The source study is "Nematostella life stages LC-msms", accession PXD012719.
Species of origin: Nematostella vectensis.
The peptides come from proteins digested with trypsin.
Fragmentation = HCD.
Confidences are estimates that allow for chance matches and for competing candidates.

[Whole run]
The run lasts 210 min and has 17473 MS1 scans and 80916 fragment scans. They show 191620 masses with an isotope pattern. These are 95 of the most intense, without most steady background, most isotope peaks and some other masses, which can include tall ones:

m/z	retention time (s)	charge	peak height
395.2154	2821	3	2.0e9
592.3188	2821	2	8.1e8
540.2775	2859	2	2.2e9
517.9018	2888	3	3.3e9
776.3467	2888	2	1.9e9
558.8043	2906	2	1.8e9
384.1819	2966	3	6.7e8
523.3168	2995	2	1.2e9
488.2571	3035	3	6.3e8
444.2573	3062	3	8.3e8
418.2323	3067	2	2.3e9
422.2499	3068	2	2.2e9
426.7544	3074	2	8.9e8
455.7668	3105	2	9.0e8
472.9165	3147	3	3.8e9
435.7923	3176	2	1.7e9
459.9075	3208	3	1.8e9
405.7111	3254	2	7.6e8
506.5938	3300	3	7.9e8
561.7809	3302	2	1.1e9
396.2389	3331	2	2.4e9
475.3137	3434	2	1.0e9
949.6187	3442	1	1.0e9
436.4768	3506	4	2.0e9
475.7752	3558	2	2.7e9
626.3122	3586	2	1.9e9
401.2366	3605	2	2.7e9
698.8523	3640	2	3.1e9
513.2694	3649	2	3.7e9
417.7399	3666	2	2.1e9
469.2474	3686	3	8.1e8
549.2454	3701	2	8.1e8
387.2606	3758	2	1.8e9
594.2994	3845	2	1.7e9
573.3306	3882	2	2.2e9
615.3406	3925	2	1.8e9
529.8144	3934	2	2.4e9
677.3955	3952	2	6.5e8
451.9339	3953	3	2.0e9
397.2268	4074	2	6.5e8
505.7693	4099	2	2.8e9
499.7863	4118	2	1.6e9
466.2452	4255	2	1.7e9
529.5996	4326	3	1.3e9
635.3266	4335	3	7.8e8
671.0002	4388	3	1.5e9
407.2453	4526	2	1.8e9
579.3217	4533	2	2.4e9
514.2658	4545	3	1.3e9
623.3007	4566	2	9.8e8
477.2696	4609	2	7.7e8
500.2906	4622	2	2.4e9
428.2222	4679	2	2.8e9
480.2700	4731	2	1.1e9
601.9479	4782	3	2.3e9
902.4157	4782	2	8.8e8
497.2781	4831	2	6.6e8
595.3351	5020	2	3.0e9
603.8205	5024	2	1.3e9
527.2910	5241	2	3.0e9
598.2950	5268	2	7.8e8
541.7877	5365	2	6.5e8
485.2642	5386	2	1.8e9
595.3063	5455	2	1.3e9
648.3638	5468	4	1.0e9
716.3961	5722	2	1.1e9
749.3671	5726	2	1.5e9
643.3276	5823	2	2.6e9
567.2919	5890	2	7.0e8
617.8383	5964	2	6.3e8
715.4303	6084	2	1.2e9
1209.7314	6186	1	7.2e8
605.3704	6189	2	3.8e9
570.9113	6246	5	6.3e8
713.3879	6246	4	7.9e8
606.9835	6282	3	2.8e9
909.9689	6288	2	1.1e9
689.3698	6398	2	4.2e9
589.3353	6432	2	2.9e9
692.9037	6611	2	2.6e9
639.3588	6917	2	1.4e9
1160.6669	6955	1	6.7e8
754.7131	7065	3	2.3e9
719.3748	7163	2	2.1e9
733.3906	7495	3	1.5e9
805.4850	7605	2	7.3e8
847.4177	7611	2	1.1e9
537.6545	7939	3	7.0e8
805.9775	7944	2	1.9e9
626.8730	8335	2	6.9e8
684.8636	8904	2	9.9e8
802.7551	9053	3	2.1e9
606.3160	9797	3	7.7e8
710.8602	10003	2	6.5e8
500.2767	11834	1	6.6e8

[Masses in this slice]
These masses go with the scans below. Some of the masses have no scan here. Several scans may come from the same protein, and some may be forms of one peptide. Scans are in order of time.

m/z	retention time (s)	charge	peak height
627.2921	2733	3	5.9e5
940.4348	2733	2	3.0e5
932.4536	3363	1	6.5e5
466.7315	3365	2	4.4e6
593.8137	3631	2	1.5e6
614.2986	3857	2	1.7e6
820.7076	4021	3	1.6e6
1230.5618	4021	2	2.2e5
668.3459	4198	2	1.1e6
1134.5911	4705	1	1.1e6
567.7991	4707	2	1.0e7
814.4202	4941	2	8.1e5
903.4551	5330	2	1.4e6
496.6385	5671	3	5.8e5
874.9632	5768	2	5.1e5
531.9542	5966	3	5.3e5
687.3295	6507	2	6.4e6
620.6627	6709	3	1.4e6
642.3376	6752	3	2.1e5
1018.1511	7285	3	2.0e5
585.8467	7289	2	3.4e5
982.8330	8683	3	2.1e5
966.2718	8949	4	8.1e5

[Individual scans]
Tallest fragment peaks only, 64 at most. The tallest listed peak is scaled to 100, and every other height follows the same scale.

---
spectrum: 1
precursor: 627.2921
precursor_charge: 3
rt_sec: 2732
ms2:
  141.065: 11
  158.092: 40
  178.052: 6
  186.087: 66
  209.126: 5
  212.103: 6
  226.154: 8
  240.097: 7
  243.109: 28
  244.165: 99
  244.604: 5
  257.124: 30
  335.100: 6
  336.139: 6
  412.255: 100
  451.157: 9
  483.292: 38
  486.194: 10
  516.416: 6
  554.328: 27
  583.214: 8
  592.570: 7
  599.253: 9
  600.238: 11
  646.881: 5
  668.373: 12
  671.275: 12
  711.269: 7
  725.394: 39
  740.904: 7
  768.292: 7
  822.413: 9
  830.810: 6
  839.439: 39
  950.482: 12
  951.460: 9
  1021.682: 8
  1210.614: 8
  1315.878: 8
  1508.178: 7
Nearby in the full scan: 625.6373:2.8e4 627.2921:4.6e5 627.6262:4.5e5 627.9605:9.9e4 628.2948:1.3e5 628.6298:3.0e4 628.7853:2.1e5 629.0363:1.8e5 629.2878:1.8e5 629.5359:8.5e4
Peak labels: 158.09 (a2) | 186.09 (b2) | 226.15 (y2-H2O) | 240.10 (b3-NH3) | 243.11 (QN internal) | 244.17 (y2) | 257.12 (b3) | 412.26 (y4) | 483.29 (y5) | 486.19 (b5) | 554.33 (y6) | 583.21 (b6-NH3) | 600.24 (b6) | 668.37 (y7) | 671.28 (b7) | 711.27 (b8-NH3) | 725.39 (y8) | 768.29 (b9-NH3) | 822.41 (y9-NH3) | 839.44 (y9)
Proposed sequence: NAADNNAGGQQNGNAAPAPK [firm]
From: Replication protein A subunit (NEMVEDRAFT_v1g171280, A7SJL0)

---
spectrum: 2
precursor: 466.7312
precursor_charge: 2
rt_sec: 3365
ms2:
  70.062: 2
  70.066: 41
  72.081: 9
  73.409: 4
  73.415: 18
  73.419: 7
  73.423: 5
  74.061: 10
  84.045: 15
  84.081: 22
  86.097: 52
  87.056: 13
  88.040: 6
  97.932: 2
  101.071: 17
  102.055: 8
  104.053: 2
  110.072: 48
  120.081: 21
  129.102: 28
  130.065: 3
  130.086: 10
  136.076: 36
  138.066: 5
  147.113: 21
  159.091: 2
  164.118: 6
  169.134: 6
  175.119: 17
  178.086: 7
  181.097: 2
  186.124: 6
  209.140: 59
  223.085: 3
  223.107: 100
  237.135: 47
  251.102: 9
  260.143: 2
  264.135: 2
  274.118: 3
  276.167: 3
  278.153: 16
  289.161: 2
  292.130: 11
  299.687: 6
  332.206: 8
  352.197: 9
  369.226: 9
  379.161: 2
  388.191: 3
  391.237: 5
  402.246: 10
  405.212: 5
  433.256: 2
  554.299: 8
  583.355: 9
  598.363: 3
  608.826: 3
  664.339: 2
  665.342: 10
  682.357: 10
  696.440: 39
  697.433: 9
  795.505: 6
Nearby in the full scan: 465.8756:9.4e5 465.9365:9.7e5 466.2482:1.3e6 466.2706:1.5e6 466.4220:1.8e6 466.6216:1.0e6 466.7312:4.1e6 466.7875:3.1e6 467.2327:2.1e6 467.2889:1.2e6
Peak labels: 84.05 (imm. Q-NH3) | 84.08 (imm. K-NH3) | 86.10 (imm. L/I) | 101.07 (imm. Q) | 104.05 (imm. M) | 129.10 (y1-H2O) | 130.09 (y1-NH3) | 136.08 (imm. Y) | 147.11 (y1) | 223.11 (a2) | 251.10 (b2) | 260.14 (y2-H2O) | 278.15 (y2) | 379.16 (b3) | 391.24 (y3) | 405.21 (QYI internal) | 554.30 (y4) | 682.36 (y5)
Proposed sequence: SYQYIMK [firm]
From: Counting factor associated protein D (NEMVEDRAFT_v1g185623, A7S4P4)
Probable second peptide in the scan: HVLTIPPR [z=2] - 175.12 (y1) | 237.14 (b2) | 369.23 (y3) | 583.36 (y5) | 696.44 (y6) | 795.51 (y7)

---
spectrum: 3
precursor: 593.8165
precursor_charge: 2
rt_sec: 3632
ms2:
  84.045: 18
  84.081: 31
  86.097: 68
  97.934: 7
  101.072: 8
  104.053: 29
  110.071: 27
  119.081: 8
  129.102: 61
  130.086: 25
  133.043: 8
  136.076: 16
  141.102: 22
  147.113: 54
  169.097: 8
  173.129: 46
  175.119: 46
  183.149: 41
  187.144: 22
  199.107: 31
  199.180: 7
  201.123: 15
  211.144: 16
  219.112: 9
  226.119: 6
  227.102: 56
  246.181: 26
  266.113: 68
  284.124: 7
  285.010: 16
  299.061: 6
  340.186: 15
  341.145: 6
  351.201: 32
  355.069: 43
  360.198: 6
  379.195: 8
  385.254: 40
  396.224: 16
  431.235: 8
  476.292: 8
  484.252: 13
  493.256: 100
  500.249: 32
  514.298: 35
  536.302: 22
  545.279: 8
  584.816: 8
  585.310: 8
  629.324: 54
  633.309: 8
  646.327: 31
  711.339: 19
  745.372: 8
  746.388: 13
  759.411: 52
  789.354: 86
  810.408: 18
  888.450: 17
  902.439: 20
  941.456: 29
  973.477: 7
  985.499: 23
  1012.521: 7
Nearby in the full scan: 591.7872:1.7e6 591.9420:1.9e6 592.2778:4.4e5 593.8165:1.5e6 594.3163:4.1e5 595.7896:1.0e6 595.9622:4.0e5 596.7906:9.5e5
Peak labels: 84.08 (imm. K-NH3) | 86.10 (imm. L/I) | 104.05 (imm. M) | 129.10 (y1-H2O) | 130.09 (y1-NH3) | 147.11 (y1) | 246.18 (y2) | 360.20 (y3-NH3) | 476.29 (y4) | 536.30 (y9++) | 584.82 (p-H2O++) | 585.31 (p-NH3++) | 711.34 (b6) | 810.41 (b7) | 941.46 (b8)
Proposed sequence: DRPNLDVMVK [firm]
From: Enoyl-[acyl-carrier-protein] reductase, mitochondrial (NEMVEDRAFT_v1g228294, A7RLW5)

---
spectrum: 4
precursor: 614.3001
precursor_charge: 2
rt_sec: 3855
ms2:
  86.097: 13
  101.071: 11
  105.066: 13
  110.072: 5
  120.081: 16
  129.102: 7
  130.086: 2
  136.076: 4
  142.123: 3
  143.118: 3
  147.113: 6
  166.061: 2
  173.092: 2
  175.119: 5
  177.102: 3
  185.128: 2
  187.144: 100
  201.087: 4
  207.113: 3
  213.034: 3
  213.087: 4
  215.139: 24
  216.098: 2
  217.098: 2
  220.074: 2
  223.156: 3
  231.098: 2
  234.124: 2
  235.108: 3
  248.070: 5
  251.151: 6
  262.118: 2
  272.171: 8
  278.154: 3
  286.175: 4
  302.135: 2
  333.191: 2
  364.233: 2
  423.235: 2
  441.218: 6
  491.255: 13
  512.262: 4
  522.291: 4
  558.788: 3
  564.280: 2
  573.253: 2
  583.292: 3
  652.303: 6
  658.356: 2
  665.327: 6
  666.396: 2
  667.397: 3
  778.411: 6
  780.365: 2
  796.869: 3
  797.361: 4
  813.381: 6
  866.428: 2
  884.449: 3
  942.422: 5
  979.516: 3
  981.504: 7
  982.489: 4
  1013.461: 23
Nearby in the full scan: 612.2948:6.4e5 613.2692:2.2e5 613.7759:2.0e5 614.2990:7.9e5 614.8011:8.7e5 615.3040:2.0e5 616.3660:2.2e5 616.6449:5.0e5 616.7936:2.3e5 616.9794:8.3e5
Peak labels: 86.10 (imm. L/I) | 129.10 (y1-H2O) | 130.09 (y1-NH3) | 136.08 (imm. Y) | 147.11 (y1) | 173.09 (AE-CO internal) | 185.13 (IA internal) | 187.14 (a2) | 201.09 (AE internal) | 207.11 (AY-CO internal) | 213.09 (ET-H2O internal) | 215.14 (b2) | 231.10 (ET internal) | 235.11 (AY internal) | 278.15 (y2) | 286.18 (b3) | 302.14 (AET internal) | 441.22 (y3) | 583.29 (y5) | 813.38 (y7) | 942.42 (y8) | 1013.46 (y9)
Proposed sequence: TIAETEAAYMK [firm]
From: Sjoegren syndrome nuclear autoantigen 1 homolog (NEMVEDRAFT_v1g90789, A7RRH4)

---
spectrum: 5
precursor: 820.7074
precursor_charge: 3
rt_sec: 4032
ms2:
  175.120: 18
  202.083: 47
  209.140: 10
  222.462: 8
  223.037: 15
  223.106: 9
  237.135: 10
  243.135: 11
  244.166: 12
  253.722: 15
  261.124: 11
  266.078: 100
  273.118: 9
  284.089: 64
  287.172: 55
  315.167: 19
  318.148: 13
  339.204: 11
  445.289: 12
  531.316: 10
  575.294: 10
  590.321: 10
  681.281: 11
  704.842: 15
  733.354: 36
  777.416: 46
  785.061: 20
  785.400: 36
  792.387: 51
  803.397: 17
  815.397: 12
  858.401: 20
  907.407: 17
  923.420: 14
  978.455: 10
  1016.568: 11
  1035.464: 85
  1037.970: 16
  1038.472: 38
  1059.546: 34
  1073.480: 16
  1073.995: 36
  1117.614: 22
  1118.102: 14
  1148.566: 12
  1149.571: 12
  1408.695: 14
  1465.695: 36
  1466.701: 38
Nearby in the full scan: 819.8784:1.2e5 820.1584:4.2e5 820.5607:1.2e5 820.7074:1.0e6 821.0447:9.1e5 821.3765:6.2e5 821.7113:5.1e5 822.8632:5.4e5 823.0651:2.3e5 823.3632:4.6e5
Peak labels: 202.08 (b3) | 287.17 (a4) | 315.17 (b4) | 318.15 (YGP internal) | 704.84 (y12++) | 733.35 (y13++) | 792.39 (y6) | 858.40 (y15++) | 907.41 (y7) | 978.46 (y8) | 1035.46 (y9) | 1037.97 (y18++) | 1038.47 (y18++ M+1) | 1073.48 (y19++) | 1148.57 (y10) | 1149.57 (y10 M+1) | 1408.70 (y12) | 1465.70 (y13) | 1466.70 (y13 M+1)
Proposed sequence: SGGIATEESYGPYLGADGYC[+57.0215]HKK [firm]
From: Counting factor associated protein D (NEMVEDRAFT_v1g185623, A7S4P4)

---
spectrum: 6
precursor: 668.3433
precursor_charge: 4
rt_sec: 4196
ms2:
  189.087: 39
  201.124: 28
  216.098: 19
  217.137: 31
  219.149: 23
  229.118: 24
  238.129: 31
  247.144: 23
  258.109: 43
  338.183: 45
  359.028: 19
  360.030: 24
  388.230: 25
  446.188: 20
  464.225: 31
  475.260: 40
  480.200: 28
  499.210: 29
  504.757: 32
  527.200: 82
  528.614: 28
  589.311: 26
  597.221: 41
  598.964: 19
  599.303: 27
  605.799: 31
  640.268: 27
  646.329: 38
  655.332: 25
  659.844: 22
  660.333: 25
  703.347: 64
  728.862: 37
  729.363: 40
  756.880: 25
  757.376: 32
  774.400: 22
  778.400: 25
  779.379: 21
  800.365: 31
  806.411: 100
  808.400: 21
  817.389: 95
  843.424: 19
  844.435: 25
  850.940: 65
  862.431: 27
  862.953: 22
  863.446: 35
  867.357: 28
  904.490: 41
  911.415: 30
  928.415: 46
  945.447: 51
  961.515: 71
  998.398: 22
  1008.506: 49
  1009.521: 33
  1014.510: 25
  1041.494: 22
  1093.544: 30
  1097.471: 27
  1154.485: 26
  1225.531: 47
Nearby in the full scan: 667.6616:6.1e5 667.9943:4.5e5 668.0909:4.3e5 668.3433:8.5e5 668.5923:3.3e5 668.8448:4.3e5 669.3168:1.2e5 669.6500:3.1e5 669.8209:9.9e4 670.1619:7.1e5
Peak labels: 217.14 (a2) | 388.23 (y4) | 464.23 (y10-H2O++) | 475.26 (y5) | 589.31 (y6) | 646.33 (y7) | 703.35 (y8) | 756.88 (b13++) | 757.38 (b13++ M+1) | 800.37 (y9-NH3) | 806.41 (b14++) | 817.39 (y9) | 862.95 (b15++) | 928.42 (y10-NH3) | 945.45 (y10) | 1014.51 (b8) | 1041.49 (y11-NH3)
Proposed sequence: MLKDFEHLKPGDTVIQNGGNSGVGR picked at isotope +1 [good]
From: Enoyl-[acyl-carrier-protein] reductase, mitochondrial (NEMVEDRAFT_v1g228294, A7RLW5)

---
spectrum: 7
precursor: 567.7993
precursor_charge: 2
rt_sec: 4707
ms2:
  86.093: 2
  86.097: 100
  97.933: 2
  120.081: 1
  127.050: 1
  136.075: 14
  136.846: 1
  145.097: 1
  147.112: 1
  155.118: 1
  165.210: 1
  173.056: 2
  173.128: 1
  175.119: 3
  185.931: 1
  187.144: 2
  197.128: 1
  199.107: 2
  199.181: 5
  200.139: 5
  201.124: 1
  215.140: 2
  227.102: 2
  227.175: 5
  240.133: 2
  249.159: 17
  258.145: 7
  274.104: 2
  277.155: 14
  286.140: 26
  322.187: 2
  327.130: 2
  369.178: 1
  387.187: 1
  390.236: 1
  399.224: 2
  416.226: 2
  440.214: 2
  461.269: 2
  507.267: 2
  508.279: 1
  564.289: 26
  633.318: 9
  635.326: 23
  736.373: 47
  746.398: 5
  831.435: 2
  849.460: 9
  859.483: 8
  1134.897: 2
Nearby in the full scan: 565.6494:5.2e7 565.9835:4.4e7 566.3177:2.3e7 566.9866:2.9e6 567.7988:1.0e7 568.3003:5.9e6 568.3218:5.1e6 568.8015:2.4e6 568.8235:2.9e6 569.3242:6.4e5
Peak labels: 86.10 (imm. L/I) | 120.08 (imm. F) | 173.06 (b2) | 175.12 (y1) | 187.14 (LT-CO internal) | 197.13 (LT-H2O internal) | 199.18 (IL-CO internal) | 215.14 (LT internal) | 227.18 (IL internal) | 258.15 (a3) | 286.14 (b3) | 322.19 (y2) | 399.22 (b4) | 416.23 (y8-H2O++) | 507.27 (y4) | 564.29 (y5) | 635.33 (y6) | 736.37 (y7) | 849.46 (y8)
Proposed sequence: GDILTAGANFR [firm]
From: Counting factor associated protein D (NEMVEDRAFT_v1g185623, A7S4P4)

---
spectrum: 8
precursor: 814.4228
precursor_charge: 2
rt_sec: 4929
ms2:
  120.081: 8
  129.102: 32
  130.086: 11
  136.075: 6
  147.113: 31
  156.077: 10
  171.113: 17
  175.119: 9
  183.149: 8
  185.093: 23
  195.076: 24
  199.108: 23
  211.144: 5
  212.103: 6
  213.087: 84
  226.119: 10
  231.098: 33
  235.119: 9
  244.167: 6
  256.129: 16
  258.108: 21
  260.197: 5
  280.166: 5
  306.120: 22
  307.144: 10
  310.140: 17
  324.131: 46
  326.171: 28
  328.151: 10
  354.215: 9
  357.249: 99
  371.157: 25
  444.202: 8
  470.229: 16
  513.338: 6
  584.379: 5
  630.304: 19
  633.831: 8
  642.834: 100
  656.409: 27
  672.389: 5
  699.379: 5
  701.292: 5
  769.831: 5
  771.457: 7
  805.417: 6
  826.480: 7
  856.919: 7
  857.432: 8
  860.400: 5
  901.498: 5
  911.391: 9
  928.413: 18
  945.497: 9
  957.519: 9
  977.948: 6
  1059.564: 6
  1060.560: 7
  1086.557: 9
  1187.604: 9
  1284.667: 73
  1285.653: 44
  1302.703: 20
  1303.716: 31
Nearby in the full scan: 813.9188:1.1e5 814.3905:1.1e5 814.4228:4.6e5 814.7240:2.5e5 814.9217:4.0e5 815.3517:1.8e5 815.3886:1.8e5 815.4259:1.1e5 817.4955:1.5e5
Peak labels: 129.10 (y1-H2O) | 130.09 (y1-NH3) | 147.11 (y1) | 171.11 (PT-CO internal) | 183.15 (IP-CO internal) | 199.11 (PT internal) | 211.14 (IP internal) | 213.09 (b2-H2O) | 231.10 (b2) | 260.20 (y2) | 310.14 (PTE-H2O internal) | 326.17 (b3-H2O) | 328.15 (PTE internal) | 357.25 (y3) | 513.34 (y5) | 584.38 (y6) | 633.83 (y12-H2O++) | 642.83 (y12++) | 699.38 (y13++) | 701.29 (PTEMQN internal) | 805.42 (p-H2O++) | 826.48 (y8) | 957.52 (y9) | 1086.56 (y10) | 1187.60 (y11) | 1284.67 (y12)
Proposed sequence: ETIPTEMQNAGVPLK [firm]
From: Tetrapyrrole biosynthesis uroporphyrinogen III synthase domain-containing protein (NEMVEDRAFT_v1g204353, A7RZ79)

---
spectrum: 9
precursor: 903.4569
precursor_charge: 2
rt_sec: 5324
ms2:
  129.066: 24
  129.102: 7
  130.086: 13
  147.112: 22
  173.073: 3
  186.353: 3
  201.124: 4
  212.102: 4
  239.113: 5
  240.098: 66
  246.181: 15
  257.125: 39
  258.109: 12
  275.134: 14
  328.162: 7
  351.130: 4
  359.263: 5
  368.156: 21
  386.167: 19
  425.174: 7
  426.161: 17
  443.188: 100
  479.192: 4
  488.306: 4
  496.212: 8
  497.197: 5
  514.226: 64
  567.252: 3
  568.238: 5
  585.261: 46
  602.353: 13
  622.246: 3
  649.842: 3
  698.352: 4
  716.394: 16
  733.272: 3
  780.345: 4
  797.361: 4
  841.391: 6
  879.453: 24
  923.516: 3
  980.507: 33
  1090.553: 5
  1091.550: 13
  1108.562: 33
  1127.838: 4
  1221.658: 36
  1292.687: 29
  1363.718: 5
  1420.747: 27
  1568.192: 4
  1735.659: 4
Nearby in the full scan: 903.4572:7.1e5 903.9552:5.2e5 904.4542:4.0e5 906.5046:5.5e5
Peak labels: 129.07 (GA internal) | 129.10 (y1-H2O) | 130.09 (y1-NH3) | 147.11 (y1) | 240.10 (b2-H2O) | 246.18 (y2) | 257.13 (QQ internal) | 258.11 (b2) | 328.16 (QGAA internal) | 359.26 (y3) | 368.16 (b3-H2O) | 386.17 (b3) | 425.17 (b4-H2O) | 426.16 (b4-NH3) | 443.19 (b4) | 488.31 (y4) | 496.21 (b5-H2O) | 497.20 (b5-NH3) | 514.23 (b5) | 567.25 (b6-H2O) | 568.24 (b6-NH3) | 585.26 (b6) | 602.35 (y5) | 698.35 (b7) | 716.39 (y6) | 879.45 (y7) | 980.51 (y8) | 1090.55 (y9-H2O) | 1091.55 (y9-NH3) | 1108.56 (y9) | 1221.66 (y10) | 1292.69 (y11) | 1363.72 (y12) | 1420.75 (y13)
Proposed sequence: [+42.0106]-SQQGAALQTYNNELVK [firm]
From: Sjoegren syndrome nuclear autoantigen 1 homolog (NEMVEDRAFT_v1g90789, A7RRH4)

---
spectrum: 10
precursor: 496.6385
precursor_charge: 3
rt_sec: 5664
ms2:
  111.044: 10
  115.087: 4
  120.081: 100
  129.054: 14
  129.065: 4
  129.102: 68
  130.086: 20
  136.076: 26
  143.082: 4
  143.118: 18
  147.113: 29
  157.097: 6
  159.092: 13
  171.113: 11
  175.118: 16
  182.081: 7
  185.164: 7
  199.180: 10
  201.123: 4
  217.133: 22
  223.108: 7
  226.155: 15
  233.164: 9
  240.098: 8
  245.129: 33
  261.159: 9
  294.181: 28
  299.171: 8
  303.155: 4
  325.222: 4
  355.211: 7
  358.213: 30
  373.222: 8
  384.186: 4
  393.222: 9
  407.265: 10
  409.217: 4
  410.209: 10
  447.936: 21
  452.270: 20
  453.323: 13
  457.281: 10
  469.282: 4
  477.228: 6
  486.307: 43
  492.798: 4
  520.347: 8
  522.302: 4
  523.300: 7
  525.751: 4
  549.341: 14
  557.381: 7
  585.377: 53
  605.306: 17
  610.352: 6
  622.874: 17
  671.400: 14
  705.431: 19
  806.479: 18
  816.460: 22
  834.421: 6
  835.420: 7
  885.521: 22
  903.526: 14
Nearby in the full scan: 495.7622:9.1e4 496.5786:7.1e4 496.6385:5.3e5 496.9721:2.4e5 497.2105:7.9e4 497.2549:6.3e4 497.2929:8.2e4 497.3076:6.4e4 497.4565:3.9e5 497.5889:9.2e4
Peak labels: 120.08 (imm. F) | 129.10 (y1-H2O) | 130.09 (y1-NH3) | 147.11 (y1) | 217.13 (PF-CO internal) | 226.16 (b2) | 233.16 (FL-CO internal) | 245.13 (PF internal) | 261.16 (FL internal) | 294.18 (y2) | 299.17 (GQL internal) | 355.21 (b3-H2O) | 358.21 (PFL internal) | 373.22 (b3) | 384.19 (PTGQ internal) | 407.27 (y3) | 452.27 (y8++) | 457.28 (PFLV internal) | 469.28 (b4-NH3) | 486.31 (b4) | 492.80 (y9-H2O++) | 520.35 (y4) | 549.34 (y10-H2O++) | 557.38 (a5) | 585.38 (b5) | 610.35 (PTGQLI internal) | 622.87 (y11-H2O++) | 671.40 (b12++) | 705.43 (y6) | 806.48 (y7) | 885.52 (y8-H2O) | 903.53 (y8)
Proposed sequence: KPFLVPTGQLIFK [firm]
From: Enoyl-[acyl-carrier-protein] reductase, mitochondrial (NEMVEDRAFT_v1g228294, A7RLW5)

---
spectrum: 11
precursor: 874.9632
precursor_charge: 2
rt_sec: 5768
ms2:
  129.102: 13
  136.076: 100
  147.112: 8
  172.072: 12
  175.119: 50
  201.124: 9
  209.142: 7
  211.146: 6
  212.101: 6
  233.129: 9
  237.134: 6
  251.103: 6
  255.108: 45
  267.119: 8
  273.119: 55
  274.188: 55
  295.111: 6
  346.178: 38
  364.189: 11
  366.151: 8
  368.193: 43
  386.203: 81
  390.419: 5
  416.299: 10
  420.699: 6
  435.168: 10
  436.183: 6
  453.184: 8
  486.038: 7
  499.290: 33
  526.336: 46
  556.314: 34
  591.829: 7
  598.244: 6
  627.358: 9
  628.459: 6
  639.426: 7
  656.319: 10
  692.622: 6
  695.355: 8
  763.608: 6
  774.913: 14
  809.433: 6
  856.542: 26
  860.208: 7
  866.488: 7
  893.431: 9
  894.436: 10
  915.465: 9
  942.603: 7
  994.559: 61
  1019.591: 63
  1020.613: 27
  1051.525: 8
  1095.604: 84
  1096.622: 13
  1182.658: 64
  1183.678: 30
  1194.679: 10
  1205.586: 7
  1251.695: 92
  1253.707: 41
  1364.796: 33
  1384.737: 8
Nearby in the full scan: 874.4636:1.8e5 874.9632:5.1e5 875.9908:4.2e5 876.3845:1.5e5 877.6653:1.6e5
Peak labels: none made
Proposed sequence: unidentified

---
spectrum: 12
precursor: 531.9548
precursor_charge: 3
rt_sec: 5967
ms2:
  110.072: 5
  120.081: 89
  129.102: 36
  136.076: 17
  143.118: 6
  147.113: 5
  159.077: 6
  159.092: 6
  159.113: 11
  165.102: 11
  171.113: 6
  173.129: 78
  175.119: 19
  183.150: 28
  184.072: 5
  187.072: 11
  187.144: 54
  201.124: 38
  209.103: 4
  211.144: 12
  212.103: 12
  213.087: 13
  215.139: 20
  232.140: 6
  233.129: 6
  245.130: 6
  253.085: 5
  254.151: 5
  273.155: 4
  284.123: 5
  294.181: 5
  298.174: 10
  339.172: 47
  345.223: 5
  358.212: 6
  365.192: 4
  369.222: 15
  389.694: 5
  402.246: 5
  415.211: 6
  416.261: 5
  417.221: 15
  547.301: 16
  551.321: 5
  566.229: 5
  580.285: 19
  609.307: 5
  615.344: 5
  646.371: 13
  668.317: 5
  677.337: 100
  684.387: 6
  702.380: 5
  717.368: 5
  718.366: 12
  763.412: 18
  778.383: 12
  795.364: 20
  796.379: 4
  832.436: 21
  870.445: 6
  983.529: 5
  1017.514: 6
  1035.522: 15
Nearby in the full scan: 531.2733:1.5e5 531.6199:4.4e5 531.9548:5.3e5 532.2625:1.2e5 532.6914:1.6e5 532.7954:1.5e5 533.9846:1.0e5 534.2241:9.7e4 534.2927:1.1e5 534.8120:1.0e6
Peak labels: 120.08 (imm. F) | 136.08 (imm. Y) | 143.12 (GL-CO internal) | 171.11 (GL internal) | 173.13 (a2) | 175.12 (y1) | 183.15 (PI-CO internal) | 187.14 (LT-CO internal) | 201.12 (b2) | 211.14 (PI internal) | 215.14 (LT internal) | 245.13 (FP internal) | 298.17 (PIS internal) | 339.17 (y5++) | 358.21 (FPI internal) | 389.69 (y6++) | 417.22 (y3) | 580.29 (y4) | 677.34 (y5) | 702.38 (b7) | 778.38 (y6) | 1017.51 (y9-H2O) | 1035.52 (y9)
Proposed sequence: TVFPISGLTPYQNR picked at isotope +1 [firm]
From: Replication protein A subunit (NEMVEDRAFT_v1g171280, A7SJL0)

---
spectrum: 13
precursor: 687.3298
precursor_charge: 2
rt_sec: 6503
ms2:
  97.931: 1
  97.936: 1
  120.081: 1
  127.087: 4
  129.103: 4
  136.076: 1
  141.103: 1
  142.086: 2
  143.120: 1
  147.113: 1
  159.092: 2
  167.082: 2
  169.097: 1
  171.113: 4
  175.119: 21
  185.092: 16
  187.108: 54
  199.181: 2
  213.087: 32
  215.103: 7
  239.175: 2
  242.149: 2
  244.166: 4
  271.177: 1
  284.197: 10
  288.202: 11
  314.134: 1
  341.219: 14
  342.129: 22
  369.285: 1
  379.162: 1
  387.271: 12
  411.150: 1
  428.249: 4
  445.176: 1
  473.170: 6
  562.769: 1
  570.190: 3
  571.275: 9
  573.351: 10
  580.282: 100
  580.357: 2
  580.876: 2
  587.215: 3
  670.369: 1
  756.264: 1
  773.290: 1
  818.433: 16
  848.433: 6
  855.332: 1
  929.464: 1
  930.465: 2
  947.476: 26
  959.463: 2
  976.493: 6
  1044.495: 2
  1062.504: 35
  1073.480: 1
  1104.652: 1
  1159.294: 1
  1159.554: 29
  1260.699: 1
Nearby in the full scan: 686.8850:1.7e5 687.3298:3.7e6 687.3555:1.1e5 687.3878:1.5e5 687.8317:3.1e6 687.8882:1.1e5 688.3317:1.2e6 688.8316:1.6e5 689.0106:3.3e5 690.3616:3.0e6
Peak labels: 159.09 (imm. W) | 175.12 (y1) | 185.09 (PD-CO internal) | 187.11 (a2) | 213.09 (PD internal) | 215.10 (b2) | 271.18 (y2-NH3) | 288.20 (y2) | 342.13 (PDE internal) | 387.27 (y3) | 473.17 (PDEM internal) | 571.28 (y9-H2O++) | 573.35 (y4) | 580.28 (y9++) | 587.22 (PDEMN internal) | 670.37 (y5-NH3) | 773.29 (PDEMNW internal) | 818.43 (y6) | 929.46 (y7-H2O) | 930.47 (y7-H2O M+1) | 947.48 (y7) | 1044.50 (y8-H2O) | 1062.50 (y8) | 1159.55 (y9)
Proposed sequence: DVPDEMNWVIR [firm]
From: Counting factor associated protein D (NEMVEDRAFT_v1g185623, A7S4P4)

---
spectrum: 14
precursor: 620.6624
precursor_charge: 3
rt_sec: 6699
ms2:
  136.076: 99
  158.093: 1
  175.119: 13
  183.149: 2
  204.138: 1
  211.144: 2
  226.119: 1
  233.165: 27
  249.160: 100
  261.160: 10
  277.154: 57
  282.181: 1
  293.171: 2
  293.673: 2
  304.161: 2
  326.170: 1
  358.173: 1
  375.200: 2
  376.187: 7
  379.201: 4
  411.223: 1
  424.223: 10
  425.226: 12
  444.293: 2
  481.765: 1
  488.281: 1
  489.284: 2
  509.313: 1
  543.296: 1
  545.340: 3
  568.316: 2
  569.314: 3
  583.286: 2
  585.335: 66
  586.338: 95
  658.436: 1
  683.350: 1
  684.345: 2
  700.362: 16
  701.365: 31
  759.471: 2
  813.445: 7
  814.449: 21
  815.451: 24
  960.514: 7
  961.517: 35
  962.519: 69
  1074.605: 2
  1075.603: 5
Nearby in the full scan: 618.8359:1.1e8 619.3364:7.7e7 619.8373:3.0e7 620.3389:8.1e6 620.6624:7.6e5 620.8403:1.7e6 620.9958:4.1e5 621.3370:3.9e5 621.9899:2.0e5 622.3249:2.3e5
Peak labels: 136.08 (imm. Y) | 158.09 (y1-NH3) | 175.12 (y1) | 379.20 (b4-H2O) | 444.29 (y4) | 545.34 (y5) | 583.29 (b5) | 759.47 (y7)
Proposed sequence: TPPTWPQEYTLTGVLR picked at isotope +1 [good]
From: Counting factor associated protein D (NEMVEDRAFT_v1g185623, A7S4P4)

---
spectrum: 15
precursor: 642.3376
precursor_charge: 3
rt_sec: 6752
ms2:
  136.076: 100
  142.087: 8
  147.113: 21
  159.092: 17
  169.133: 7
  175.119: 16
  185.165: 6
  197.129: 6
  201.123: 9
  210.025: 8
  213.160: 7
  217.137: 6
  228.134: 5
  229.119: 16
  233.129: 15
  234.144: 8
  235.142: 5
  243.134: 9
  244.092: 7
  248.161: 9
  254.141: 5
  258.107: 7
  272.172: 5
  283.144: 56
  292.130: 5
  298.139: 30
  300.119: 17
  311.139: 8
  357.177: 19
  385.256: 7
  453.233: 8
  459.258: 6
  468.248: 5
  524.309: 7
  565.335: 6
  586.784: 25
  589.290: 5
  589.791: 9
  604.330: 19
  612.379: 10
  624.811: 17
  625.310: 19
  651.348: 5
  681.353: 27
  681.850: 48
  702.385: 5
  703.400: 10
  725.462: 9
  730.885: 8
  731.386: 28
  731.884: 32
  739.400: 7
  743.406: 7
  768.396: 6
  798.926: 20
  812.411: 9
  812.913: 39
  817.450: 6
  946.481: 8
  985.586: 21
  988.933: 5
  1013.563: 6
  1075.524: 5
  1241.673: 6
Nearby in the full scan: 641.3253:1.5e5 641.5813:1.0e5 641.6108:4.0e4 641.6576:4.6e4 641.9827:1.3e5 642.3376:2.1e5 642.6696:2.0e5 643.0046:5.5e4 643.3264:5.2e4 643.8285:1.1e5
Peak labels: 136.08 (imm. Y) | 147.11 (y1) | 248.16 (y2) | 283.14 (a2) | 311.14 (b2) | 524.31 (y4) | 743.41 (y12++) | 798.93 (y13-NH3++) | 1013.56 (y8) | 1241.67 (y10)
Proposed sequence: FYQMLEVDKVFYITK picked at isotope +1 [fair]
From: Replication protein A subunit (NEMVEDRAFT_v1g171280, A7SJL0), if the peptide is right

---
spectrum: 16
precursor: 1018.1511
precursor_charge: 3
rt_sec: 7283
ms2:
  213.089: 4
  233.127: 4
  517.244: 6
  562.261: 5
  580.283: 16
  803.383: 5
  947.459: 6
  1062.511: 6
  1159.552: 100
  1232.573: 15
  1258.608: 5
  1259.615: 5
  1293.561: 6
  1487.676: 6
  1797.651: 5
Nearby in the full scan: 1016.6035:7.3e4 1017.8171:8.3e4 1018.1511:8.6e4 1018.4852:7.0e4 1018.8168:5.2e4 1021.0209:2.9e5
Peak labels: 562.26 (b6) | 580.28 (y9++) | 947.46 (y7) | 1062.51 (y8) | 1159.55 (y9) | 1258.61 (y10) | 1259.62 (y10 M+1) | 1487.68 (y12)
Proposed sequence: GYNGGLPYKPDMASINDVPDEMNWVIR picked at isotope +1 [tentative]
From: Counting factor associated protein D (NEMVEDRAFT_v1g185623, A7S4P4), if the peptide is right

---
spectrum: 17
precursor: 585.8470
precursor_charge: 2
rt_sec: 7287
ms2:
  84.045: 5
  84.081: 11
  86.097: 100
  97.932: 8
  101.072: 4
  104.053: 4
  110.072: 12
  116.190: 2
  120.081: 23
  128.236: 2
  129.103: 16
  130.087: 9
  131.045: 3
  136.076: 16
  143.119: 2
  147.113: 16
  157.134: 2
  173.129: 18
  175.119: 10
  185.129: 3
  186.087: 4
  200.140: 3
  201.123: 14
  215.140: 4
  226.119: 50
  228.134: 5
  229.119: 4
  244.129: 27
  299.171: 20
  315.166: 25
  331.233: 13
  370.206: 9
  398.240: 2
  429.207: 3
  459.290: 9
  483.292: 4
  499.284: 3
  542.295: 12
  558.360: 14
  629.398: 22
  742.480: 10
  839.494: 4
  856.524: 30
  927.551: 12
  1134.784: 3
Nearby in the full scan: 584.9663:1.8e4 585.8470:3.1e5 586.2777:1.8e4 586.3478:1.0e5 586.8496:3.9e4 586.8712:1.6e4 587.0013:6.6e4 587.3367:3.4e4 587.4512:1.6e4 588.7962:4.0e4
Peak labels: 84.08 (imm. K-NH3) | 86.10 (imm. L/I) | 129.10 (y1-H2O) | 130.09 (y1-NH3) | 147.11 (y1) | 173.13 (IS-CO internal) | 200.14 (a2) | 201.12 (IS internal) | 228.13 (b2) | 315.17 (b3) | 429.21 (b4) | 542.30 (b5) | 629.40 (y5) | 742.48 (y6) | 839.49 (y7-NH3) | 856.52 (y7)
Proposed sequence: NISNIVNIRK [tentative]
From: Reverse transcriptase domain-containing protein (NEMVEDRAFT_v1g218940, A7SXA2), if the peptide is right

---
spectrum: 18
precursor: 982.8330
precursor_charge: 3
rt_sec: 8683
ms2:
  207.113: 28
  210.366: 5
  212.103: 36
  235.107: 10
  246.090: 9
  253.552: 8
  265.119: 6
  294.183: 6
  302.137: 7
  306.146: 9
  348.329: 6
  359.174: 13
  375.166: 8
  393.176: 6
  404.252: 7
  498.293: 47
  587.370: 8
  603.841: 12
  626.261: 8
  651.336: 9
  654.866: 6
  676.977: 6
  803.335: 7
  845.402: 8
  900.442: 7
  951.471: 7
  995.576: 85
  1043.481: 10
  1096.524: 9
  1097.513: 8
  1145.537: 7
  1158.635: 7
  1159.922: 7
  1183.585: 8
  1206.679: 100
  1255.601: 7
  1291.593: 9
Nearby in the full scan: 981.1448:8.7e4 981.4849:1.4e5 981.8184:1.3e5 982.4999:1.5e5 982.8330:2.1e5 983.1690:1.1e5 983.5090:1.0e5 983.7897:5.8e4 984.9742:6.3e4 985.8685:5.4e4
Peak labels: none made
Proposed sequence: unidentified

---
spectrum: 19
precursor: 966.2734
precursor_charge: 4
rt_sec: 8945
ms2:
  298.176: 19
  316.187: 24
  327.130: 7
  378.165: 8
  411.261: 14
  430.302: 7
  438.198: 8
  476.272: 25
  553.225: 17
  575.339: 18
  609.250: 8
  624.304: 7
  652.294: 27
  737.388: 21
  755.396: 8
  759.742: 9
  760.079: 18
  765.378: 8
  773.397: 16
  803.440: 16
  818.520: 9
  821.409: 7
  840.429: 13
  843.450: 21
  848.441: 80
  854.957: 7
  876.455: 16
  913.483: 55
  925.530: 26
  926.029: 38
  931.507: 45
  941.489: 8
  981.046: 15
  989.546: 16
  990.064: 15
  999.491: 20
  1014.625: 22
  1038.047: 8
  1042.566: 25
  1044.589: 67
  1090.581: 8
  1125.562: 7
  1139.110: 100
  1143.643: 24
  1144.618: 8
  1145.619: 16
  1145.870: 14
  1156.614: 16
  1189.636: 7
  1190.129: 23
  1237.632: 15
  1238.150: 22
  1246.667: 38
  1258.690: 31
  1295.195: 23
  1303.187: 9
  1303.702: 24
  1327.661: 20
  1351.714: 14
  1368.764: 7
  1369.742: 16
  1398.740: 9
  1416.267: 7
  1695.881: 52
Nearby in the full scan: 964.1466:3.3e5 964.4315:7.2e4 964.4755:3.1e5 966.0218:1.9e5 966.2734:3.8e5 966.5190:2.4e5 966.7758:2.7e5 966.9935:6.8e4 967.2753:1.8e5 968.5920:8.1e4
Peak labels: 298.18 (b3-H2O) | 316.19 (b3) | 411.26 (b4-H2O) | 430.30 (y4) | 755.40 (b8-H2O) | 759.74 (y20+++) | 760.08 (y20+++ M+1) | 773.40 (b8) | 818.52 (y7) | 925.53 (y16++) | 926.03 (y16++ M+1) | 981.05 (y17-NH3++) | 989.55 (y17++) | 1014.63 (y9) | 1038.05 (y18-H2O++) | 1090.58 (y19++) | 1125.56 (b11-H2O) | 1139.11 (y20++) | 1189.64 (y21++) | 1190.13 (y21++ M+1) | 1237.63 (y22-H2O++) | 1238.15 (b23-H2O++) | 1246.67 (y22++) | 1303.19 (y23++) | 1351.71 (b13-H2O) | 1368.76 (y12) | 1369.74 (b13)
Proposed sequence: TITLSEGAIQEILNTPSDQPDRLPEQPVFQILGLK picked at isotope +1 [good]
From: Replication protein A subunit (NEMVEDRAFT_v1g171280, A7SJL0)

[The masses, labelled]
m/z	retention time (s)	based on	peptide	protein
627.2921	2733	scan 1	NAADNNAGGQQNGNAAPAPK	Replication protein A subunit (A7SJL0)
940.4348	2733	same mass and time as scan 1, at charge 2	NAADNNAGGQQNGNAAPAPK	Replication protein A subunit (A7SJL0)
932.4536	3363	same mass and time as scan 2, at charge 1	SYQYIMK	Counting factor associated protein D (A7S4P4)
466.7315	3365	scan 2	SYQYIMK	Counting factor associated protein D (A7S4P4)
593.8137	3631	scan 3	DRPNLDVMVK	Enoyl-[acyl-carrier-protein] reductase, mitochondrial (A7RLW5)
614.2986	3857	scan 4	TIAETEAAYMK	Sjoegren syndrome nuclear autoantigen 1 homolog (A7RRH4)
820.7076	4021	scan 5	SGGIATEESYGPYLGADGYC[+57.0215]HKK	Counting factor associated protein D (A7S4P4)
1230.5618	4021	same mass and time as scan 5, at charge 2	SGGIATEESYGPYLGADGYC[+57.0215]HKK	Counting factor associated protein D (A7S4P4)
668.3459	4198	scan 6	MLKDFEHLKPGDTVIQNGGNSGVGR picked at isotope +1	Enoyl-[acyl-carrier-protein] reductase, mitochondrial (A7RLW5)
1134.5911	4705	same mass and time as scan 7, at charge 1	GDILTAGANFR	Counting factor associated protein D (A7S4P4)
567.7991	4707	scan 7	GDILTAGANFR	Counting factor associated protein D (A7S4P4)
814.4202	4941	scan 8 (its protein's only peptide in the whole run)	ETIPTEMQNAGVPLK	Tetrapyrrole biosynthesis uroporphyrinogen III synthase domain-containing protein (A7RZ79) (rests on one peptide)
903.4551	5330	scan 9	[+42.0106]-SQQGAALQTYNNELVK	Sjoegren syndrome nuclear autoantigen 1 homolog (A7RRH4)
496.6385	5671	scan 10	KPFLVPTGQLIFK	Enoyl-[acyl-carrier-protein] reductase, mitochondrial (A7RLW5)
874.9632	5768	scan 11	not assigned	-
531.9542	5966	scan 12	TVFPISGLTPYQNR picked at isotope +1	Replication protein A subunit (A7SJL0)
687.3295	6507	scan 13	DVPDEMNWVIR	Counting factor associated protein D (A7S4P4)
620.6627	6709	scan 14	TPPTWPQEYTLTGVLR picked at isotope +1	Counting factor associated protein D (A7S4P4)
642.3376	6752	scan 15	FYQMLEVDKVFYITK picked at isotope +1 (uncertain)	Replication protein A subunit (A7SJL0), if the peptide is right
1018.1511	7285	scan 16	GYNGGLPYKPDMASINDVPDEMNWVIR picked at isotope +1 (uncertain)	Counting factor associated protein D (A7S4P4), if the peptide is right
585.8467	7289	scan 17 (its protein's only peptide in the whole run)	NISNIVNIRK (only a guess)	Reverse transcriptase domain-containing protein (A7SXA2), if the peptide is right (rests on one peptide)
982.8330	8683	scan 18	not assigned	-
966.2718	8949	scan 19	TITLSEGAIQEILNTPSDQPDRLPEQPVFQILGLK picked at isotope +1	Replication protein A subunit (A7SJL0)

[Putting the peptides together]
- Scans 1, 12 and 19: 3 peptides of Replication protein A subunit (NEMVEDRAFT_v1g171280, A7SJL0). These scans cover residues 2-36, 124-143 and 192-205 of its 626 residues. Scan 15 may belong here too.
- Scans 2, 5, 7, 13 and 14: 5 peptides of Counting factor associated protein D (NEMVEDRAFT_v1g185623, A7S4P4). These scans cover residues 26-41, 77-87, 328-338 and 401-430 of its 548 residues. Scan 16 may belong here too.
- Scans 3, 6 and 10: 3 peptides of Enoyl-[acyl-carrier-protein] reductase, mitochondrial (NEMVEDRAFT_v1g228294, A7RLW5). These scans cover residues 128-152, 171-180 and 245-257 of its 329 residues.
- Scans 4 and 9: 2 peptides of Sjoegren syndrome nuclear autoantigen 1 homolog (NEMVEDRAFT_v1g90789, A7RRH4). These scans cover residues 2-17 and 74-84 of its 99 residues.